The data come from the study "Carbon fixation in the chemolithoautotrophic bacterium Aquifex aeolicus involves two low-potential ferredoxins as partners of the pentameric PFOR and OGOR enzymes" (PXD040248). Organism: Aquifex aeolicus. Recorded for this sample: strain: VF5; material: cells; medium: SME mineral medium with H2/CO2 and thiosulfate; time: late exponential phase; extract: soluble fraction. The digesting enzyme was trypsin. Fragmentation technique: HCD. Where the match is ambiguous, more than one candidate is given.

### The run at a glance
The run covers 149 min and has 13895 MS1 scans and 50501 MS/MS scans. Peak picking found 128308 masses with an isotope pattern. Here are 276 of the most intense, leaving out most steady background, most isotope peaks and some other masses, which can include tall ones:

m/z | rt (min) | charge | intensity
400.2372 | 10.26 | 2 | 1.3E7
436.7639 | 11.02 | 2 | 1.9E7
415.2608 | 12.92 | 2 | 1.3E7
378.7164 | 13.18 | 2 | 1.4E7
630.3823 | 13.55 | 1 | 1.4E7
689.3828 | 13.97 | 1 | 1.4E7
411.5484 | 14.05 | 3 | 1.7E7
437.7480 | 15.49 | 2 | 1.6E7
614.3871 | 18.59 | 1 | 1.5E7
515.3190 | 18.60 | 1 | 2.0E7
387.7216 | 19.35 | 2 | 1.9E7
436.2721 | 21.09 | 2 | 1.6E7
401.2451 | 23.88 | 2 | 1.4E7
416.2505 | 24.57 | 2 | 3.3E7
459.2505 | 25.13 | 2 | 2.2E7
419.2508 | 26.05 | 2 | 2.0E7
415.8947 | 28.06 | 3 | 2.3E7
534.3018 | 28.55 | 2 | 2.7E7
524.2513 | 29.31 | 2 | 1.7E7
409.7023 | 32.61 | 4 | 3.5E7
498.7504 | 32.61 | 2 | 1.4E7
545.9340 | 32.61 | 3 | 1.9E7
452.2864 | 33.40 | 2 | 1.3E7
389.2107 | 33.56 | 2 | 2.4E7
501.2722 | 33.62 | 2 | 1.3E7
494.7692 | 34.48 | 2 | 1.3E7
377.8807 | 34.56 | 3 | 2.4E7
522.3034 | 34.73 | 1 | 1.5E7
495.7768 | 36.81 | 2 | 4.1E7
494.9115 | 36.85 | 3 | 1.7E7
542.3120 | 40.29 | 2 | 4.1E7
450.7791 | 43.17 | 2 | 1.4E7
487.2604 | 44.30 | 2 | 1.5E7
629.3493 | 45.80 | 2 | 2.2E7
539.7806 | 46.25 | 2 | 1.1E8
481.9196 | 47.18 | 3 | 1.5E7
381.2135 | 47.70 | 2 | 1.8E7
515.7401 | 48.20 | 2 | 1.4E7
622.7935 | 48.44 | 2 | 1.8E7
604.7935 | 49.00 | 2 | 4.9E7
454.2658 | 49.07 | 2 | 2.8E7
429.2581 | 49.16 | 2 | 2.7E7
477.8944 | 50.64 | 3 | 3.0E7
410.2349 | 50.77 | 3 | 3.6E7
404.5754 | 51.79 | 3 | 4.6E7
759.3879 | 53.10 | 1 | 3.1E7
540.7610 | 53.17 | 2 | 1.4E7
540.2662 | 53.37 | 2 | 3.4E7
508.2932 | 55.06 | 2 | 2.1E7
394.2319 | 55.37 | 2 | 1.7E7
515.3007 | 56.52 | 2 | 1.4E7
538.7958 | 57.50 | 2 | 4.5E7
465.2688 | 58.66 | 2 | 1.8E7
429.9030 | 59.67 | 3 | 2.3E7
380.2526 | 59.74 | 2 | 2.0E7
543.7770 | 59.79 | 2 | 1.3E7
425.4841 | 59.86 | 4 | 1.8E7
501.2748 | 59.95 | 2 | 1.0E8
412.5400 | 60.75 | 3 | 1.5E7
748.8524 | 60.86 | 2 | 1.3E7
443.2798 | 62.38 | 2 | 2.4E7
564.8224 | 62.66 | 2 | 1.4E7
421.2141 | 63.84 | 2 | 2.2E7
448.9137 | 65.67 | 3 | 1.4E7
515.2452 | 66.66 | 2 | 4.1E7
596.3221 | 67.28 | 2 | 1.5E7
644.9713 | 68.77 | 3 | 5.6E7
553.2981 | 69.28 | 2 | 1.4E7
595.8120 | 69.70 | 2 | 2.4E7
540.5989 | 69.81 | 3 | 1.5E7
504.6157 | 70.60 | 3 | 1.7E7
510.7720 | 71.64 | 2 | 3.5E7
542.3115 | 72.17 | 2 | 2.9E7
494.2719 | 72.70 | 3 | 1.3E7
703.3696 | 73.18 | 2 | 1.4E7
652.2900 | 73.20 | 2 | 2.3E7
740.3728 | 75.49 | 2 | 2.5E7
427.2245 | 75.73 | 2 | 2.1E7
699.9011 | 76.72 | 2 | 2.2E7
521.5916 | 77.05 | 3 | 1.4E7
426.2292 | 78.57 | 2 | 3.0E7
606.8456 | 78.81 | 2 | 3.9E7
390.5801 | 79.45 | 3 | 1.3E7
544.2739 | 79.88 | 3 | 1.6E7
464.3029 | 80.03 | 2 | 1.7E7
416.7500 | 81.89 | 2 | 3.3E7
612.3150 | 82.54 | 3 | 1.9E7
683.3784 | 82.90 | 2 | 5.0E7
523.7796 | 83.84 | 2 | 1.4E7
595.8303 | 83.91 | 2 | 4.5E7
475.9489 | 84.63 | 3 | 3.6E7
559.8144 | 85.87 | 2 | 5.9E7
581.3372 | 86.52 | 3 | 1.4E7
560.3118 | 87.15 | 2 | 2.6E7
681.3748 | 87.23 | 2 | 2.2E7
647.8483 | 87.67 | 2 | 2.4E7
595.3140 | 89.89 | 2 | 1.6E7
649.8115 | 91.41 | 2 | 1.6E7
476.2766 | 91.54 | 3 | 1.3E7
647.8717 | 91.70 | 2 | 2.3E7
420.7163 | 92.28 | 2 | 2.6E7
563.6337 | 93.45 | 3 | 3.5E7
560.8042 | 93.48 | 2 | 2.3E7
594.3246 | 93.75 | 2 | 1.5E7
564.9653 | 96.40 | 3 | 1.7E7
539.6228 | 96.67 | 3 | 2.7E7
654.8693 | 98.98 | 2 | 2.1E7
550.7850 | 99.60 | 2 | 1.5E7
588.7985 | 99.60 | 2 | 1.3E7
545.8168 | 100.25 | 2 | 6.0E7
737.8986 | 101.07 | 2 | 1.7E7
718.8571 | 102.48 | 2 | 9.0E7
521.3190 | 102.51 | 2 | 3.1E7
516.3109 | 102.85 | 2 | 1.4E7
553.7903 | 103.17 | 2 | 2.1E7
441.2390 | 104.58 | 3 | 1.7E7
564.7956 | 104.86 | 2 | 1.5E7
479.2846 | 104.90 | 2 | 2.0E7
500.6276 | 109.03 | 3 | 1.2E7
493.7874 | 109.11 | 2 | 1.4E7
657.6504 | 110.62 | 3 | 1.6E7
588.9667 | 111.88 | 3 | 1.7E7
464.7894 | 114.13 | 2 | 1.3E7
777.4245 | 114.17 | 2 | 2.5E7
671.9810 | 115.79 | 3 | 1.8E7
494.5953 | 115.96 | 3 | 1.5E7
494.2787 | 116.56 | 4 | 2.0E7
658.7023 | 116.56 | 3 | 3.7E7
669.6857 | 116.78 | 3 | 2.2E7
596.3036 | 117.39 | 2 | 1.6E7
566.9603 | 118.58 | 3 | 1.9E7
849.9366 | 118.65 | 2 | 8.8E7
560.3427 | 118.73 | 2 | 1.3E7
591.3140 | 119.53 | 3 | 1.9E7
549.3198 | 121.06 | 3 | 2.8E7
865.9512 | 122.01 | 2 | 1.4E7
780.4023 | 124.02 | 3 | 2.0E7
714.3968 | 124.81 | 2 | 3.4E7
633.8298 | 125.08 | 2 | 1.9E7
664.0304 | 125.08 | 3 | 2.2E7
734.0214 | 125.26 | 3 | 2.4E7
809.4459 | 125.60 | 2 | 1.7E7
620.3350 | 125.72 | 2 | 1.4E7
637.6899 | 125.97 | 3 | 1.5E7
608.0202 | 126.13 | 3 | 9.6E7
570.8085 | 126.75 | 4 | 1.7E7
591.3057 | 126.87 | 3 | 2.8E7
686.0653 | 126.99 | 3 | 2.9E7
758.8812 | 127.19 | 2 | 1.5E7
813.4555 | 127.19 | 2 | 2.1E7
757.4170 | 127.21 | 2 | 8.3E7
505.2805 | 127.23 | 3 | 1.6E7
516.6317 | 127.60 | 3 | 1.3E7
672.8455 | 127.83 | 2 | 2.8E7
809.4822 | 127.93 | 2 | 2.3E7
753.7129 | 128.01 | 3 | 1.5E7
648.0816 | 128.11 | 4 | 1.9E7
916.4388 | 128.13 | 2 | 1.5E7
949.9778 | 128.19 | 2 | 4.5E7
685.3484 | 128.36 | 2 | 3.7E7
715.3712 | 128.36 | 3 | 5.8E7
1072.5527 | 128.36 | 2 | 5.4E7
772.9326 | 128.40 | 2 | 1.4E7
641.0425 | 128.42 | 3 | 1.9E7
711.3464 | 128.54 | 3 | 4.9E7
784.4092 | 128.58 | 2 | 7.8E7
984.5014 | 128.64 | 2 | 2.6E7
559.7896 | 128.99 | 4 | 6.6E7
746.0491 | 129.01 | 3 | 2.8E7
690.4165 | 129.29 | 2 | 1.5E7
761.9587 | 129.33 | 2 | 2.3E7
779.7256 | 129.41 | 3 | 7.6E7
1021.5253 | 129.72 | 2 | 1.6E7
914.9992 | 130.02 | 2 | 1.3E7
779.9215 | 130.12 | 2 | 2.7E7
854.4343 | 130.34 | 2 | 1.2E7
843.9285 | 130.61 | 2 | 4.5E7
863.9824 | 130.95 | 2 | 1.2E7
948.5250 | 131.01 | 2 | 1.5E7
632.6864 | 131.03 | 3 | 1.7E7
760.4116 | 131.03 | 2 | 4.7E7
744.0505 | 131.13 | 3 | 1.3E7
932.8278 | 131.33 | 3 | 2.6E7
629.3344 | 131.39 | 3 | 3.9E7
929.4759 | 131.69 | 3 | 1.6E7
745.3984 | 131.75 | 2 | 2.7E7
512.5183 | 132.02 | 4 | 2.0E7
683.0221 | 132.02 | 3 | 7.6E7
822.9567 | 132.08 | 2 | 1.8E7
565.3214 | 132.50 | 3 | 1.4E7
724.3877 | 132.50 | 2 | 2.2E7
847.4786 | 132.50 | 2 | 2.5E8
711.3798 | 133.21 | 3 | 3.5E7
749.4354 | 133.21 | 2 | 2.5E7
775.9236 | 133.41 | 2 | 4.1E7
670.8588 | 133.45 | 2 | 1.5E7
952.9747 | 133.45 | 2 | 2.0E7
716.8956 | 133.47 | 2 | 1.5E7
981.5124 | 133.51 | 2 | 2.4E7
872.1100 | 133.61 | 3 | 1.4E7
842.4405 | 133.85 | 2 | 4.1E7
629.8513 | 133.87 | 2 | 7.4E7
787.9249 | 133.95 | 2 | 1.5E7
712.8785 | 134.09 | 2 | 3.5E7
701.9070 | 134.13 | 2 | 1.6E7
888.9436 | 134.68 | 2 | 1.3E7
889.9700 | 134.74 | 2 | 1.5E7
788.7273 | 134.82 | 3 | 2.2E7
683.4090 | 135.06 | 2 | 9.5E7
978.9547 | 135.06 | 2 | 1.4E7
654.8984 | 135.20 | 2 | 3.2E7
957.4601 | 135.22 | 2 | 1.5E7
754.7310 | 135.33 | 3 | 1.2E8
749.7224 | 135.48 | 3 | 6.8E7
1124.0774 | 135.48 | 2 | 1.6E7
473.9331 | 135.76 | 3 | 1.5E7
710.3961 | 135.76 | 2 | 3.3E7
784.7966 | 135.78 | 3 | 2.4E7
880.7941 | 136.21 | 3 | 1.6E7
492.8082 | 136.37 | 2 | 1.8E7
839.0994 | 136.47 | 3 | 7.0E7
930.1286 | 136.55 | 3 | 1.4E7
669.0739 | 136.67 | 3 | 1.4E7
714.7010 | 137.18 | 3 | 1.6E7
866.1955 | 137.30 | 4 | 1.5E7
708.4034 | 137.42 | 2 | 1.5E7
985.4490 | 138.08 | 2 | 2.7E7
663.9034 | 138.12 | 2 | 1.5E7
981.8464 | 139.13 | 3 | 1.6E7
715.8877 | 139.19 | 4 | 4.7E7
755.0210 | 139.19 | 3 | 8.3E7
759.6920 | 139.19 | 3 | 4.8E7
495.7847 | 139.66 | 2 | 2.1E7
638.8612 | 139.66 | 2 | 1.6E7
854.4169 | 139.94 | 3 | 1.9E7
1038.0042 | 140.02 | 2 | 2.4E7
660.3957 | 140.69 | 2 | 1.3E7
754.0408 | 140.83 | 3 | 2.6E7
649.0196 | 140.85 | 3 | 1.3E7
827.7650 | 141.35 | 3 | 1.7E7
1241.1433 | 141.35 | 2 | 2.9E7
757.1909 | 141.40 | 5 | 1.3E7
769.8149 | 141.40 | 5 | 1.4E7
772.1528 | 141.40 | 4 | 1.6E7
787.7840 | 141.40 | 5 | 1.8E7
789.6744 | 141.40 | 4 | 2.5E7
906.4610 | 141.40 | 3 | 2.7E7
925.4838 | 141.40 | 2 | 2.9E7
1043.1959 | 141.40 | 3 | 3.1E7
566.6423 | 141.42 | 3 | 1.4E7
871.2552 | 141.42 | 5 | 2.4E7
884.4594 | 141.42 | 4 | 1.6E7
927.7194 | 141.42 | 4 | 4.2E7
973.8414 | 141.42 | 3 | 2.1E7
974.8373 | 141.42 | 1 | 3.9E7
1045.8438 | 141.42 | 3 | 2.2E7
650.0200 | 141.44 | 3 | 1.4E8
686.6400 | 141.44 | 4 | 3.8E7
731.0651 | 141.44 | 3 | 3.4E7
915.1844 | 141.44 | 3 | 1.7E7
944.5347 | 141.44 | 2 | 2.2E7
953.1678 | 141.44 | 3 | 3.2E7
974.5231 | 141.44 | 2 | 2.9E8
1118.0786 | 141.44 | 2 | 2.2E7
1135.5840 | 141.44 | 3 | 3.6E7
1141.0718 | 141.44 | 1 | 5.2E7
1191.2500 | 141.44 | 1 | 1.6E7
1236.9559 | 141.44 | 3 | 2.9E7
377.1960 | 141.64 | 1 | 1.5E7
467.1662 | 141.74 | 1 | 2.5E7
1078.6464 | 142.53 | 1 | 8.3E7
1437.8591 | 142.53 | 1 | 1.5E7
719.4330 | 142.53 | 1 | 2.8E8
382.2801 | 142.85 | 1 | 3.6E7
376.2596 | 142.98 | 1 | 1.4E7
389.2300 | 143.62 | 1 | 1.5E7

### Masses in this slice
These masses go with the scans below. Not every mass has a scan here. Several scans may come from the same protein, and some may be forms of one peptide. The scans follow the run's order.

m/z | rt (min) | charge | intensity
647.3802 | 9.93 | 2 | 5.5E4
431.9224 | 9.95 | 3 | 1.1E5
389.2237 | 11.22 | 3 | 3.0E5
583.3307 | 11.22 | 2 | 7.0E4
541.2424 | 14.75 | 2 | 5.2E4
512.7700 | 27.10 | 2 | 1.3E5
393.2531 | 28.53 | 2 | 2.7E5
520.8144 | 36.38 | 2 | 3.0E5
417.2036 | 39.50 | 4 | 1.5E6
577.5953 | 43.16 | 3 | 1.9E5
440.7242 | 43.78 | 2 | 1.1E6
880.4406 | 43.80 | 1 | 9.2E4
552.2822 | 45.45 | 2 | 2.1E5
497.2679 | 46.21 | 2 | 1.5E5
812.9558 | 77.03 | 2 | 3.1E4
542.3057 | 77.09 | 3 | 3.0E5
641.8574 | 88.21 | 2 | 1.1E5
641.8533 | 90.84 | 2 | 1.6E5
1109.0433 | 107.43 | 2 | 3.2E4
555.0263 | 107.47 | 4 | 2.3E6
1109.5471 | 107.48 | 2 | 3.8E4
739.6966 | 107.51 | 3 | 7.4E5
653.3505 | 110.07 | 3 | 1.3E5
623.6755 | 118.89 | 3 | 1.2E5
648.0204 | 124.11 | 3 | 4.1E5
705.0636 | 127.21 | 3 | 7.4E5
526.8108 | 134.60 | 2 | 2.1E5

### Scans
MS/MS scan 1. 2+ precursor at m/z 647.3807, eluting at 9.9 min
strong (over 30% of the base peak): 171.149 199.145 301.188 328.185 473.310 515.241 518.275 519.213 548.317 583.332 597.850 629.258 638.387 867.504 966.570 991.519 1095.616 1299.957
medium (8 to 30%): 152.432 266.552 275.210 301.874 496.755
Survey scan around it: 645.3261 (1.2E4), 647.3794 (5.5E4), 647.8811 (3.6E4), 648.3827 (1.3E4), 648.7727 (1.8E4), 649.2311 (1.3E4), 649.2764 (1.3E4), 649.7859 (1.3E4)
Proposed sequence: VVEVKEHPTKK (prob. 99%)
Fragment assignments: 171.149 a2; 199.145 b2; 275.210 y2; 328.185 b3; 473.310 y4; 548.317 y9++; 597.850 y10++; 638.387 p-H2O++; 867.504 y7; 966.570 y8; 1095.616 y9

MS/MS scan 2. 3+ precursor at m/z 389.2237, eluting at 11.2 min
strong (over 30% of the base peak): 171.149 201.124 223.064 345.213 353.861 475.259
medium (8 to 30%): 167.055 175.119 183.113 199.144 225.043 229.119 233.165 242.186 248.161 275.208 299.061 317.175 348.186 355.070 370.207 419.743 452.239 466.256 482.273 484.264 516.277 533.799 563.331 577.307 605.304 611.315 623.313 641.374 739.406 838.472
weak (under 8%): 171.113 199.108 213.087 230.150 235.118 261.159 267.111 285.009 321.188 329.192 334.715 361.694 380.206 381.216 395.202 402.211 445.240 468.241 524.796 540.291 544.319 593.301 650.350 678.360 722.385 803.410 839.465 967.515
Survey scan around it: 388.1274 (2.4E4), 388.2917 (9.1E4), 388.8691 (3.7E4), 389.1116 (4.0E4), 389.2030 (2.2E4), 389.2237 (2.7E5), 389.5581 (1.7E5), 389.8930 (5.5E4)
Against scan 1, the neutral mass is about 128.10 Da lighter. Recurring here: that scan's b2. Moved by the same mass, divided by the ion's charge: scan 1's y4 to 345.213 (y3 here), y7 to 739.406 (y6 here), y8 to 838.472 (y7 here), y9 to 967.515 (y8 here), y9++ to 484.264 (y8++ here).
Proposed sequence: VVEVKEHPTK (prob. 99%)
Fragment assignments: 171.149 a2; 199.144 b2; 230.150 y2-H2O; 248.161 y2; 345.213 y3; 361.694 y6-NH3++; 370.207 y6++; 395.202 internal-KEH; 419.743 y7++; 475.259 y8-H2O++; 482.273 y4; 484.264 y8++; 524.796 y9-H2O++; 533.799 y9++; 593.301 y5-H2O; 611.315 y5; 722.385 y6-NH3; 739.406 y6; 838.472 y7; 967.515 y8

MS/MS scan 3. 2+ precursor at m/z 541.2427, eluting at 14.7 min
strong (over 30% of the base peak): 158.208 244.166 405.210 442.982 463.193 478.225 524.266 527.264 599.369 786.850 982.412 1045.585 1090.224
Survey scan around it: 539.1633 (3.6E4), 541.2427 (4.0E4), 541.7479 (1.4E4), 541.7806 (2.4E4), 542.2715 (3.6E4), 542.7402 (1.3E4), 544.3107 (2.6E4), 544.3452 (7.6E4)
Proposed sequence: VGNM(+15.99)C(+57.02)VTER (prob. 90%)
Fragment assignments: 405.210 y3; 463.193 y7++; 982.412 y8

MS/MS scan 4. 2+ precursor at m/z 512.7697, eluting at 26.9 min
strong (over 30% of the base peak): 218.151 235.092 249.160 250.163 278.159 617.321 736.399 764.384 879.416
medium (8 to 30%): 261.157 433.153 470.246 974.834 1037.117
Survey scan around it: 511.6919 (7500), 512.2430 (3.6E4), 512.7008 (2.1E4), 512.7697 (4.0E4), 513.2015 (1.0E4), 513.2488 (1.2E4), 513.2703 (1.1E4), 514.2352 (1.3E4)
Proposed sequence: RAQNFFNK (prob. 90%)
Fragment assignments: 261.157 y2; 470.246 b4; 617.321 b5; 764.384 b6

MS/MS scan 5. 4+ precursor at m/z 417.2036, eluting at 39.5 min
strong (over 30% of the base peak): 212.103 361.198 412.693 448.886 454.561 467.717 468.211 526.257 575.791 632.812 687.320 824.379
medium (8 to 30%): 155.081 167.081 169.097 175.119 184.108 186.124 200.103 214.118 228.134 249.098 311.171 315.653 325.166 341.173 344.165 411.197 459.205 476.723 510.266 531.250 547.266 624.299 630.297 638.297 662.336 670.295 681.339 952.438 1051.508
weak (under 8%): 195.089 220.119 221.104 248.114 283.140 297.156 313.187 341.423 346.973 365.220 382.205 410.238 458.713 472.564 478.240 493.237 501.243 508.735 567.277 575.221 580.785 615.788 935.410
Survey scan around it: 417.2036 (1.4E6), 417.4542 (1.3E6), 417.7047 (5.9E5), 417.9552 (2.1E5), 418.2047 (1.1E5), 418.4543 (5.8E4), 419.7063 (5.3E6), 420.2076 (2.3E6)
Proposed sequence: not identified

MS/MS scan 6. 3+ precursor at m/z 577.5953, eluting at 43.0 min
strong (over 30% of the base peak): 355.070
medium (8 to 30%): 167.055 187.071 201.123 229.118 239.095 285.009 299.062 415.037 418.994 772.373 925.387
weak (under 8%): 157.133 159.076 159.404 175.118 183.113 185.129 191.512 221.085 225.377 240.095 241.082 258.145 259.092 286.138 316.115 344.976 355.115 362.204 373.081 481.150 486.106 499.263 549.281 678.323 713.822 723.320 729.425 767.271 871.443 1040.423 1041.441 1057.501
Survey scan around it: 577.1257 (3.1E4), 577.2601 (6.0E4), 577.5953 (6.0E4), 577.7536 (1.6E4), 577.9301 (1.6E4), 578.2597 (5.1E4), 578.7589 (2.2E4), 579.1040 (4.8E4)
Proposed sequence: none found

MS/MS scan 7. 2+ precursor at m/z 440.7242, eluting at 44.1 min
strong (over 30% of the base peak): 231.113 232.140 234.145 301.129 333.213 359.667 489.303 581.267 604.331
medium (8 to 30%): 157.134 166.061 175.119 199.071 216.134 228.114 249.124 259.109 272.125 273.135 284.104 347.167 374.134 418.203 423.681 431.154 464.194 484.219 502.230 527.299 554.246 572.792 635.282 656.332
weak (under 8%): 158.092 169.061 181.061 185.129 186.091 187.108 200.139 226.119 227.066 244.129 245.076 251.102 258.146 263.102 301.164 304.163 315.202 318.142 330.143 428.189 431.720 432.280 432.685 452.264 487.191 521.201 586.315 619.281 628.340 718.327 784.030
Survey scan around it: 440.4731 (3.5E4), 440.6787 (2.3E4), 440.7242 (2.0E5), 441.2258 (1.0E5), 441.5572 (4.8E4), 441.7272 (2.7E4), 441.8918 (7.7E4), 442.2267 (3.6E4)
Proposed sequence: EFDGVVSK (prob. 99%)
Fragment assignments: 216.134 y2-H2O; 234.145 y2; 249.124 a2; 259.109 b2-H2O; 272.125 internal-DGV; 315.202 y3-H2O; 333.213 y3; 374.134 b3-H2O; 431.154 b4-H2O; 431.720 p-H2O++; 432.280 y4; 489.303 y5; 586.315 y6-H2O; 604.331 y6

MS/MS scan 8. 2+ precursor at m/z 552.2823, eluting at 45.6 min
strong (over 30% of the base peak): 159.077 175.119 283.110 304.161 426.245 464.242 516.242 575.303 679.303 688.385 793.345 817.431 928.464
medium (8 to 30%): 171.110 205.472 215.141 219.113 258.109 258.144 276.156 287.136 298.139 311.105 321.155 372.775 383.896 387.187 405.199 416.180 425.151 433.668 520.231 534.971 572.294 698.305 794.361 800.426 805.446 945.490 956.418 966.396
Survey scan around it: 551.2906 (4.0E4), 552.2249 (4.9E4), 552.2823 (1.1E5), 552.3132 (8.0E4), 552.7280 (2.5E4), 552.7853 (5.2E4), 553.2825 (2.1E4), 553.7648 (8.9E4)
Proposed sequence: SAQELGLEEK (prob. 99%)
Fragment assignments: 159.077 b2; 258.109 internal-QE; 258.144 y2-H2O; 276.156 y2; 287.136 b3; 387.187 y3-H2O; 405.199 y3; 416.180 b4; 464.242 y8-H2O++; 575.303 y5; 688.385 y6; 817.431 y7; 928.464 y8-NH3; 945.490 y8

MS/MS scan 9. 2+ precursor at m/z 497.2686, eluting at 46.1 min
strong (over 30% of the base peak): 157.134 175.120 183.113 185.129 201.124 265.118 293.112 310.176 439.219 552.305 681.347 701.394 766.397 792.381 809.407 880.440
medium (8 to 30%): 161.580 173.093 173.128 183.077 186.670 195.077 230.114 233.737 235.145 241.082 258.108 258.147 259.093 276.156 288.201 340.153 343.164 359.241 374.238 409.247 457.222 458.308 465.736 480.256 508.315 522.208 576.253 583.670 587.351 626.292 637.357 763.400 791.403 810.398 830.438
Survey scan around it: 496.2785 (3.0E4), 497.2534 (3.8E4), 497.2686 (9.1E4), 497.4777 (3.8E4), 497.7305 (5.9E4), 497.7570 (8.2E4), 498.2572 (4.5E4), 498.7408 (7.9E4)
Proposed sequence: LAQELYEK (prob. 95%)
Fragment assignments: 157.134 a2; 185.129 b2; 258.147 y2-H2O; 276.156 y2; 439.219 y3; 552.305 y4; 681.347 y5; 791.403 y6-H2O; 792.381 y6-NH3; 809.407 y6; 880.440 y7

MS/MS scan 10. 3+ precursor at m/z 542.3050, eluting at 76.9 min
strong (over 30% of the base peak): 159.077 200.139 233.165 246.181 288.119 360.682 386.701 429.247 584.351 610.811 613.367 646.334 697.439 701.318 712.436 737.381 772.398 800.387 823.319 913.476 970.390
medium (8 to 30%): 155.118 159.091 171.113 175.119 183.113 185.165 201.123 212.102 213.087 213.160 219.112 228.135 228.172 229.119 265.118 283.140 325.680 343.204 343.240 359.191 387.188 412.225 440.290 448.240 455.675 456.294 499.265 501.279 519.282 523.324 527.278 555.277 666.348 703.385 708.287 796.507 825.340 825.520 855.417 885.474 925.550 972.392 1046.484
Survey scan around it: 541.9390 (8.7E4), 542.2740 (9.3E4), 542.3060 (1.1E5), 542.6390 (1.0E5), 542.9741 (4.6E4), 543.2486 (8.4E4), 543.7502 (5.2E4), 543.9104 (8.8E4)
Proposed sequence: SVREGDGVIVALPNAK (prob. 90%)
Fragment assignments: 200.139 y2-H2O; 201.123 y2-NH3; 283.140 internal-PNA; 343.204 b3; 412.225 y4-NH3; 429.247 y4; 448.240 b9-H2O++; 613.367 y6; 701.318 b7; 712.436 y7; 772.398 a8; 800.387 b8; 825.520 y8; 885.474 a9; 913.476 b9

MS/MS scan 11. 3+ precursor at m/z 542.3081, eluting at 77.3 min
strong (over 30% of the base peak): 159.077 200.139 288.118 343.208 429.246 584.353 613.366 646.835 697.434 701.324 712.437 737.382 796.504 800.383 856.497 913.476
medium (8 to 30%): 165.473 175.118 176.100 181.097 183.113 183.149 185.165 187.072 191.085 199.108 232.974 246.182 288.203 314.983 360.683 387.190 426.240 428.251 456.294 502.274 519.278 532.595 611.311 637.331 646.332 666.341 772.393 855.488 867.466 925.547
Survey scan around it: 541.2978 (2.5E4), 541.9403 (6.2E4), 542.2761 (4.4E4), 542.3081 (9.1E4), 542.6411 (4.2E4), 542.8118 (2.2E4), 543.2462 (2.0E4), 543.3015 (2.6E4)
The same precursor as scan 10 and at about the same time. The peaks in common include scan 10's b3, b7, b8, b9, y4, y6 and y7.
Proposed sequence: SVREGDGVIVALPNAK (prob. 90%)
Fragment assignments: 200.139 y2-H2O; 343.208 b3; 429.246 y4; 613.366 y6; 701.324 b7; 712.437 y7; 772.393 a8; 800.383 b8; 913.476 b9

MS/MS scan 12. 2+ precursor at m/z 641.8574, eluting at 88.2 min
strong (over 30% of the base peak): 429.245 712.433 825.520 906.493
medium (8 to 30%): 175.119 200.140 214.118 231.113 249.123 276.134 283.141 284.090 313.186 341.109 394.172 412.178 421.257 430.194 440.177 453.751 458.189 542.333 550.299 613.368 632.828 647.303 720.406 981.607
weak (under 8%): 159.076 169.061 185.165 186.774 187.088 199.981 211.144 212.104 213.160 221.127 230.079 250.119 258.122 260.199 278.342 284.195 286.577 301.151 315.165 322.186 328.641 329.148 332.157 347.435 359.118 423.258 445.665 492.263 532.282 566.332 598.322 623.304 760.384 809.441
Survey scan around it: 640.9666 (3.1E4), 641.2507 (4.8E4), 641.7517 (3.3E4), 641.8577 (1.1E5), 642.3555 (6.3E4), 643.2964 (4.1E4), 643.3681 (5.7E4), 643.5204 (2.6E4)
Relative to scan 10, the neutral mass is about 342.19 Da lighter. The peaks in common include that scan's y4, y6, y7 and y8. Moved by the same mass: scan 10's b7 to 359.118 (b4 here), b8 to 458.189 (b5 here).
Proposed sequence: EGDGVIVALPNAK (prob. 90%)
Fragment assignments: 159.076 a2; 169.061 b2-H2O; 185.165 internal-VI-CO; 200.140 y2-H2O; 211.144 internal-LP; 212.104 internal-PN; 213.160 internal-VI; 230.079 internal-GDG; 283.141 internal-PNA; 284.090 b3-H2O; 284.195 internal-IVA; 315.165 y3-NH3; 329.148 internal-GDGV; 341.109 b4-H2O; 359.118 b4; 429.245 y4; 430.194 a5; 440.177 b5-H2O; 458.189 b5; 542.333 y5; 613.368 y6; 712.433 y7; 825.520 y8; 981.607 y10

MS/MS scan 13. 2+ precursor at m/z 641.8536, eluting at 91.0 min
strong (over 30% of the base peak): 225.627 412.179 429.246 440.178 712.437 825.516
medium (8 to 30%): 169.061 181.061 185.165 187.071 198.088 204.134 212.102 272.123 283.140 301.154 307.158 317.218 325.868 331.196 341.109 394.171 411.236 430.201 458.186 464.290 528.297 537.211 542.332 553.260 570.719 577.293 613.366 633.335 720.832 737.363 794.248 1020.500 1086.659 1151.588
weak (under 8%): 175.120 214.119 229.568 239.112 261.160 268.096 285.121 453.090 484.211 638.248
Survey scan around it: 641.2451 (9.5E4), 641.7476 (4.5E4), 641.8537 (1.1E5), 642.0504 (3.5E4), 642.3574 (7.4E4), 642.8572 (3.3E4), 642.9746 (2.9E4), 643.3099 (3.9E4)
The same precursor as scan 12, but 3 min later. Shared peaks include that scan's b5, y4, y5, y6, y7 and y8.
Proposed sequence: EGDGVIVALPNAK (prob. 99%)
Fragment assignments: 169.061 b2-H2O; 187.071 b2; 212.102 internal-PN; 272.123 internal-DGV; 283.140 internal-PNA; 341.109 b4-H2O; 411.236 y4-H2O; 429.246 y4; 440.178 b5-H2O; 458.186 b5; 542.332 y5; 553.260 b6-H2O; 613.366 y6; 633.335 p-NH3++; 712.437 y7; 825.516 y8

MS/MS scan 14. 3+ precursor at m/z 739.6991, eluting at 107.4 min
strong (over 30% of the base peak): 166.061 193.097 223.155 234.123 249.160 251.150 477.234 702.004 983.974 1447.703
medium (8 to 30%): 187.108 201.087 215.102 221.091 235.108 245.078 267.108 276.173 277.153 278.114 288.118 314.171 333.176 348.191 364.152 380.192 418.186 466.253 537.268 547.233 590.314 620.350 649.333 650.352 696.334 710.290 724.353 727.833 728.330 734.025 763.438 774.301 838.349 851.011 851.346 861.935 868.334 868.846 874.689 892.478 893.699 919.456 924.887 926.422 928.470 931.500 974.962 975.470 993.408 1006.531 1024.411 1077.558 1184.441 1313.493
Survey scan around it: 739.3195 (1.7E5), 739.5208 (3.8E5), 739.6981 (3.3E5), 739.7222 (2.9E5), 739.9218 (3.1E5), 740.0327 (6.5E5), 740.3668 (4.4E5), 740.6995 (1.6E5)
Proposed sequence: IHEDFKPGTDANEILGFGEK (prob. 99%)
Fragment assignments: 223.155 a2; 251.150 b2; 288.118 internal-TDA; 333.176 y3; 380.192 b3; 537.268 y5; 650.352 y6; 702.004 y19+++; 724.353 y14++; 727.833 b13++; 728.330 b13++ isotope; 734.025 p-NH3+++; 763.438 y7; 861.935 y16++; 892.478 y8; 919.456 y17++; 974.962 y18-H2O++; 975.470 y18-NH3++; 983.974 y18++; 1006.531 y9; 1077.558 y10; 1447.703 y14

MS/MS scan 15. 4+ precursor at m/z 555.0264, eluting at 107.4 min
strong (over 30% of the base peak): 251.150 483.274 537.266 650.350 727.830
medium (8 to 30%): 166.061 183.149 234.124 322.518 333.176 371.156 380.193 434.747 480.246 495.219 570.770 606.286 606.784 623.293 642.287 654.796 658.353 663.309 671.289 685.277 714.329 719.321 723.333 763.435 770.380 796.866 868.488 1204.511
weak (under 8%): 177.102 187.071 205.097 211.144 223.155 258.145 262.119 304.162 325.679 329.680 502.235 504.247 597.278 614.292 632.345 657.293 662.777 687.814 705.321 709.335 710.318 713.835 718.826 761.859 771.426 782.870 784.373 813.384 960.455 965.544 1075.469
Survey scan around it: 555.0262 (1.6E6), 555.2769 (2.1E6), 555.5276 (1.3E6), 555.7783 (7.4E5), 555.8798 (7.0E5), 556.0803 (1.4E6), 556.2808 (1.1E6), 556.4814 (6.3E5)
Same neutral mass as scan 14, at another charge and at about the same time. Recurring here: scan 14's b2, b3, b13++, y3, y5, y6 and y7.
Proposed sequence: IHEDFKPGTDANEILGFGEK (prob. 99%)
Fragment assignments: 177.102 internal-GF-CO; 187.071 internal-DA; 205.097 internal-GF; 223.155 a2; 251.150 b2; 258.145 y2-H2O; 262.119 internal-GFG; 325.679 y6++; 333.176 y3; 371.156 internal-PGTD; 380.193 b3; 480.246 y4; 495.219 b4; 504.247 b9-H2O++; 537.266 y5; 570.770 b10++; 597.278 b11-H2O++; 606.286 b11++; 606.784 b11++ isotope; 614.292 a5; 632.345 y6-H2O; 642.287 b5; 650.350 y6; 654.796 b12-NH3++; 663.309 b12++; 718.826 b13-H2O++; 719.321 b13-NH3++; 727.830 b13++; 763.435 y7; 770.380 b6; 784.373 b14++

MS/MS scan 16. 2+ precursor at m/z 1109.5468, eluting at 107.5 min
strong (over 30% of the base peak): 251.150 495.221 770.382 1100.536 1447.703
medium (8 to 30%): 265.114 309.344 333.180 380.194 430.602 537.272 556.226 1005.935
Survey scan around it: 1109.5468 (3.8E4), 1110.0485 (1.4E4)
Proposed sequence: IHEDFKPGTDANEILGFGEK at M+1 (prob. 90%)
Fragment assignments: 251.150 b2; 333.180 y3; 380.194 b3; 495.221 b4; 537.272 y5; 770.382 b6; 1100.536 p-NH3++; 1447.703 y14

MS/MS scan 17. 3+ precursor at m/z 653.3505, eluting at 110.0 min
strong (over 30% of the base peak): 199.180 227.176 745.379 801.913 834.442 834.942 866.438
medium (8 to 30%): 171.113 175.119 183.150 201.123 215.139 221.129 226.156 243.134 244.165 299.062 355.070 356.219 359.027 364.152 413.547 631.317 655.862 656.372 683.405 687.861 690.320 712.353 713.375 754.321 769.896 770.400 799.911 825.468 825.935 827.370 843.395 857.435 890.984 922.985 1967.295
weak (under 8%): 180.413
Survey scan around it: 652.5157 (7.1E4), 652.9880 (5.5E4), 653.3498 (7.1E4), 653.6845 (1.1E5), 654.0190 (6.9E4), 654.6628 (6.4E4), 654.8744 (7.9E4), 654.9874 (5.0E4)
Proposed sequence: IIEIDITPNRGDM(+15.99)LSVR (prob. 90%)
Fragment assignments: 175.119 y1; 199.180 a2; 201.123 internal-LS; 215.139 internal-IT; 227.176 b2; 243.134 internal-IE; 356.219 b3; 631.317 y11++; 655.862 y12-CH4SO++; 687.861 y12++; 713.375 y13-CH4SO++; 745.379 y13++; 801.913 y14++; 834.442 y15-CH4SO++; 834.942 y15-CH4SO++ isotope; 857.435 y15-H2O++; 866.438 y15++; 890.984 y16-CH4SO++; 922.985 y16++

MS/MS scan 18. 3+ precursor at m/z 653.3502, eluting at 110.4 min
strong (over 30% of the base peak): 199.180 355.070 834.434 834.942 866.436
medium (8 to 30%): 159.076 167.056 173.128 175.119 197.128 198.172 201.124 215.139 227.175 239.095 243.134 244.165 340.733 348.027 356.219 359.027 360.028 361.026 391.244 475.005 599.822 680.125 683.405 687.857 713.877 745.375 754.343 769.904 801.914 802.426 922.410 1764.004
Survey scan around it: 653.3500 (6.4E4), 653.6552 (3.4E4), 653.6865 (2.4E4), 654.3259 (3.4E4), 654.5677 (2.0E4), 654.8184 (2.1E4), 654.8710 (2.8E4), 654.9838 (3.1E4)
Same precursor as scan 17 and at about the same time. Shared peaks include that scan's b2, b3, y1, y12++, y13++, y14++ and y15++.
Proposed sequence: IIEIDITPNRGDM(+15.99)LSVR (prob. 90%)
Fragment assignments: 173.128 internal-LS-CO; 175.119 y1; 197.128 internal-IT-H2O; 199.180 a2; 201.124 internal-LS; 215.139 internal-IT; 227.175 b2; 243.134 internal-IE; 356.219 b3; 687.857 y12++; 745.375 y13++; 801.914 y14++; 834.434 y15-CH4SO++; 834.942 y15-CH4SO++ isotope; 866.436 y15++

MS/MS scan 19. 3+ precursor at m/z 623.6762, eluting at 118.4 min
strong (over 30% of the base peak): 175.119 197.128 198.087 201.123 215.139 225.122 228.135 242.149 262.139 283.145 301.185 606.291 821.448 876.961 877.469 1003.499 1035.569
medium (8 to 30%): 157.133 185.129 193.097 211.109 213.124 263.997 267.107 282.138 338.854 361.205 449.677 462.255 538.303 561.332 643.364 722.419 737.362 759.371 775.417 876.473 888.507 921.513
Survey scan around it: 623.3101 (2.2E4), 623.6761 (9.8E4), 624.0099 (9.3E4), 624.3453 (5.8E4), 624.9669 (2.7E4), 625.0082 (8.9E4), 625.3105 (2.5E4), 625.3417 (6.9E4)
Proposed sequence: VQVQEHIFIDVVTVDK (prob. 99%)
Fragment assignments: 211.109 b2-NH3; 228.135 b2; 262.139 y2; 361.205 y3; 462.255 y4; 561.332 y5; 643.364 y11++; 775.417 y7; 821.448 y14++; 876.473 y15-H2O++; 876.961 y15-NH3++; 877.469 y15-NH3++ isotope; 888.507 y8; 1035.569 y9

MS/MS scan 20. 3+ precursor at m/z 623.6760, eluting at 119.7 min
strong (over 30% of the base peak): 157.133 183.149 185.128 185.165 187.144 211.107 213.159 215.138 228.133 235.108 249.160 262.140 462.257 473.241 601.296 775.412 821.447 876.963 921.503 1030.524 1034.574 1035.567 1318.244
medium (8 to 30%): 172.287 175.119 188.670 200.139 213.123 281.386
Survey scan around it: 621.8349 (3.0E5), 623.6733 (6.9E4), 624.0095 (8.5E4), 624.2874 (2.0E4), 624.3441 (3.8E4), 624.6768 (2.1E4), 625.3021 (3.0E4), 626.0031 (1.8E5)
The same precursor as scan 19. The peaks in common include scan 19's b2, y2, y4, y7, y9 and y14++.
Proposed sequence: VQVQEHIFIDVVTVDK (prob. 90%)
Fragment assignments: 200.139 a2; 211.107 b2-NH3; 228.133 b2; 262.140 y2; 462.257 y4; 775.412 y7; 821.447 y14++; 876.963 y15-NH3++; 1035.567 y9

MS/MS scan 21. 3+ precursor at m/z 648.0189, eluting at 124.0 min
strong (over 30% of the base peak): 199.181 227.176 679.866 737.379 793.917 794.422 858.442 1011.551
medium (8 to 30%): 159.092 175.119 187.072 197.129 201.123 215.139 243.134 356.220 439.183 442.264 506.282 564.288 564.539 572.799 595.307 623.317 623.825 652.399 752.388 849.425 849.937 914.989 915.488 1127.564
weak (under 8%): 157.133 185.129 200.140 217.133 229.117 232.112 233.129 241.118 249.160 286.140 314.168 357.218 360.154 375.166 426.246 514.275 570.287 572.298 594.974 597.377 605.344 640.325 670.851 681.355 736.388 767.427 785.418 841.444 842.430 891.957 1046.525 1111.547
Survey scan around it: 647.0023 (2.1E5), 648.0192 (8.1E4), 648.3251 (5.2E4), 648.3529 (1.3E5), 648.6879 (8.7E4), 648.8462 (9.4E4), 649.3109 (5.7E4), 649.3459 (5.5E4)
Against scan 18, this peptide measures about 15.99 Da lighter. Shared peaks include scan 18's b2, b3 and y1. Shifted by that mass, divided by the ion's charge: scan 18's y12++ to 679.866, y13++ to 737.379, y14++ to 793.917, y15++ to 858.442.
Proposed sequence: IIEIDITPNRGDMLSVR (prob. 99%)
Fragment assignments: 175.119 y1; 197.129 internal-IT-H2O; 199.181 a2; 201.123 internal-LS; 215.139 internal-IT; 227.176 b2; 229.117 internal-ID; 243.134 internal-IE; 356.220 b3; 564.288 y10-NH3++; 572.799 y10++; 605.344 y5; 623.317 y11++; 670.851 y12-H2O++; 679.866 y12++; 737.379 y13++; 793.917 y14++; 794.422 y14++ isotope; 849.937 y15-NH3++; 858.442 y15++; 914.989 y16++; 915.488 y8-H2O; 1127.564 y10-NH3

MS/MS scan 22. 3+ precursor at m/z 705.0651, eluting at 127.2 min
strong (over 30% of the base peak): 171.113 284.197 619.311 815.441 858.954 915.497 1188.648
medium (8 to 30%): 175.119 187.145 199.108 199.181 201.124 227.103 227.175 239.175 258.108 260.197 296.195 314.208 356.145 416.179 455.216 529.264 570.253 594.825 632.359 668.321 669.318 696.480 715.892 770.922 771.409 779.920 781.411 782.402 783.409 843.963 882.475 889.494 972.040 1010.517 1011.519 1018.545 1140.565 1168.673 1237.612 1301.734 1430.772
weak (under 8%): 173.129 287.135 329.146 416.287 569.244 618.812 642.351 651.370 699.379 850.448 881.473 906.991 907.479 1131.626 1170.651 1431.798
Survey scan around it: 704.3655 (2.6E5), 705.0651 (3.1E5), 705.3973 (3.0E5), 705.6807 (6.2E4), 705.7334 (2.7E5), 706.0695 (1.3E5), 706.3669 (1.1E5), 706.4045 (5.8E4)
Proposed sequence: GLLLSAQELGLEEKSEGVLK (prob. 99%)
Fragment assignments: 171.113 b2; 173.129 internal-LS-CO; 199.181 internal-LL-CO; 201.124 internal-LS; 227.175 internal-LL; 258.108 internal-QE; 260.197 y2; 284.197 b3; 287.135 internal-SAQ; 296.195 internal-LLS-H2O; 314.208 internal-LLS; 329.146 internal-AQE; 416.179 internal-SAQE; 416.287 y4; 594.825 y11++; 632.359 y6; 651.370 y12++; 715.892 y13++; 770.922 y14-H2O++; 771.409 y14-NH3++; 779.920 y14++; 815.441 y15++; 850.448 y16-NH3++; 858.954 y16++; 889.494 y8; 906.991 y17-NH3++; 915.497 y17++; 972.040 y18++; 1018.545 y9; 1131.626 y10; 1188.648 y11; 1301.734 y12; 1430.772 y13

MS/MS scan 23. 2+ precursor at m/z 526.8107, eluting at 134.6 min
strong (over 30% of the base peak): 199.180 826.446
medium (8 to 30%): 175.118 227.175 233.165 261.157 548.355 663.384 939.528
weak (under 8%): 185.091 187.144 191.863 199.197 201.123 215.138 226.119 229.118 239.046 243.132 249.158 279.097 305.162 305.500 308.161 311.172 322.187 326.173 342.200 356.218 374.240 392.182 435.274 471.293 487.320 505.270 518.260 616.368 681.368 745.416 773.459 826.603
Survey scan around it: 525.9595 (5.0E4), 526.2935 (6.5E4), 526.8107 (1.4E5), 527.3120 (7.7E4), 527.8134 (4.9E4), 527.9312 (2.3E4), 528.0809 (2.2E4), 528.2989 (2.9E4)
Proposed sequence: LLYDLIFR (prob. 99%)
Fragment assignments: 175.118 y1; 199.180 a2; 201.123 internal-DL-CO; 227.175 b2; 229.118 internal-DL; 279.097 internal-YD; 305.162 y2-NH3; 322.187 y2; 342.200 internal-DLI; 392.182 internal-LYD; 435.274 y3; 505.270 b4; 548.355 y4; 663.384 y5; 826.446 y6; 939.528 y7
Apparently also in the isolation window: FIEGAVETLELLNK, charge 3, m/z 525.96; its peaks: 261.157 b2; 374.240 y3; 487.320 y4; 518.260 b5; 616.368 y5

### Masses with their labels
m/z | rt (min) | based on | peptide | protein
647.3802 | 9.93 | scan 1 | VVEVKEHPTKK | pheT
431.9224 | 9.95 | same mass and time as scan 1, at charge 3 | VVEVKEHPTKK | pheT
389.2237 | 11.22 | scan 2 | VVEVKEHPTK | pheT
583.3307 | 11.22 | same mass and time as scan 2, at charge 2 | VVEVKEHPTK | pheT
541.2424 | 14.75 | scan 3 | VGNM(+15.99)C(+57.02)VTER | pheT
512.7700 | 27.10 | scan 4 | RAQNFFNK | rpmF
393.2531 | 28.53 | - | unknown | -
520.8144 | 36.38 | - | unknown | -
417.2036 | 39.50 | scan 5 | unknown | -
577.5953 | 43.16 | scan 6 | unknown | -
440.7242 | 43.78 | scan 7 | EFDGVVSK | pheT
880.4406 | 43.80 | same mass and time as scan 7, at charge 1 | EFDGVVSK | pheT
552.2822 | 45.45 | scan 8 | SAQELGLEEK | pheT
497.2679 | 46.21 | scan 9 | LAQELYEK | topA
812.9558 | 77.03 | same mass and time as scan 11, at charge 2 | SVREGDGVIVALPNAK | pheT
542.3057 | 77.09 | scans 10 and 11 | SVREGDGVIVALPNAK | pheT
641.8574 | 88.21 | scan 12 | EGDGVIVALPNAK | pheT
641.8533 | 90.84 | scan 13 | EGDGVIVALPNAK | pheT
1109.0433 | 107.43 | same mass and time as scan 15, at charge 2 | IHEDFKPGTDANEILGFGEK | pheT
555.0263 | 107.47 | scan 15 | IHEDFKPGTDANEILGFGEK | pheT
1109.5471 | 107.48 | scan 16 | IHEDFKPGTDANEILGFGEK at M+1 | pheT
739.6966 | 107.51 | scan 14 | IHEDFKPGTDANEILGFGEK | pheT
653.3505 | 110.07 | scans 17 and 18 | IIEIDITPNRGDM(+15.99)LSVR | pheT
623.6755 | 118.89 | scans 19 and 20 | VQVQEHIFIDVVTVDK | pheT
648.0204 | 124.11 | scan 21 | IIEIDITPNRGDMLSVR | pheT
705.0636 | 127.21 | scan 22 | GLLLSAQELGLEEKSEGVLK | pheT
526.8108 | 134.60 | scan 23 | LLYDLIFR | topA

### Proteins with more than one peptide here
- Scans 1, 2, 3, 7, 8, 10, 11, 12, 13, 14, 15, 16, 17, 18, 19, 20, 21 and 22: 11 peptides of Phenylalanine--tRNA ligase beta subunit (pheT, O67620). These scans cover residues 50-60 and 67-172 of its 775 residues.
- Scans 9 and 23: 2 peptides of DNA topoisomerase 1 (topA, O66893). These scans cover residues 269-276 and 346-353 of its 540 residues.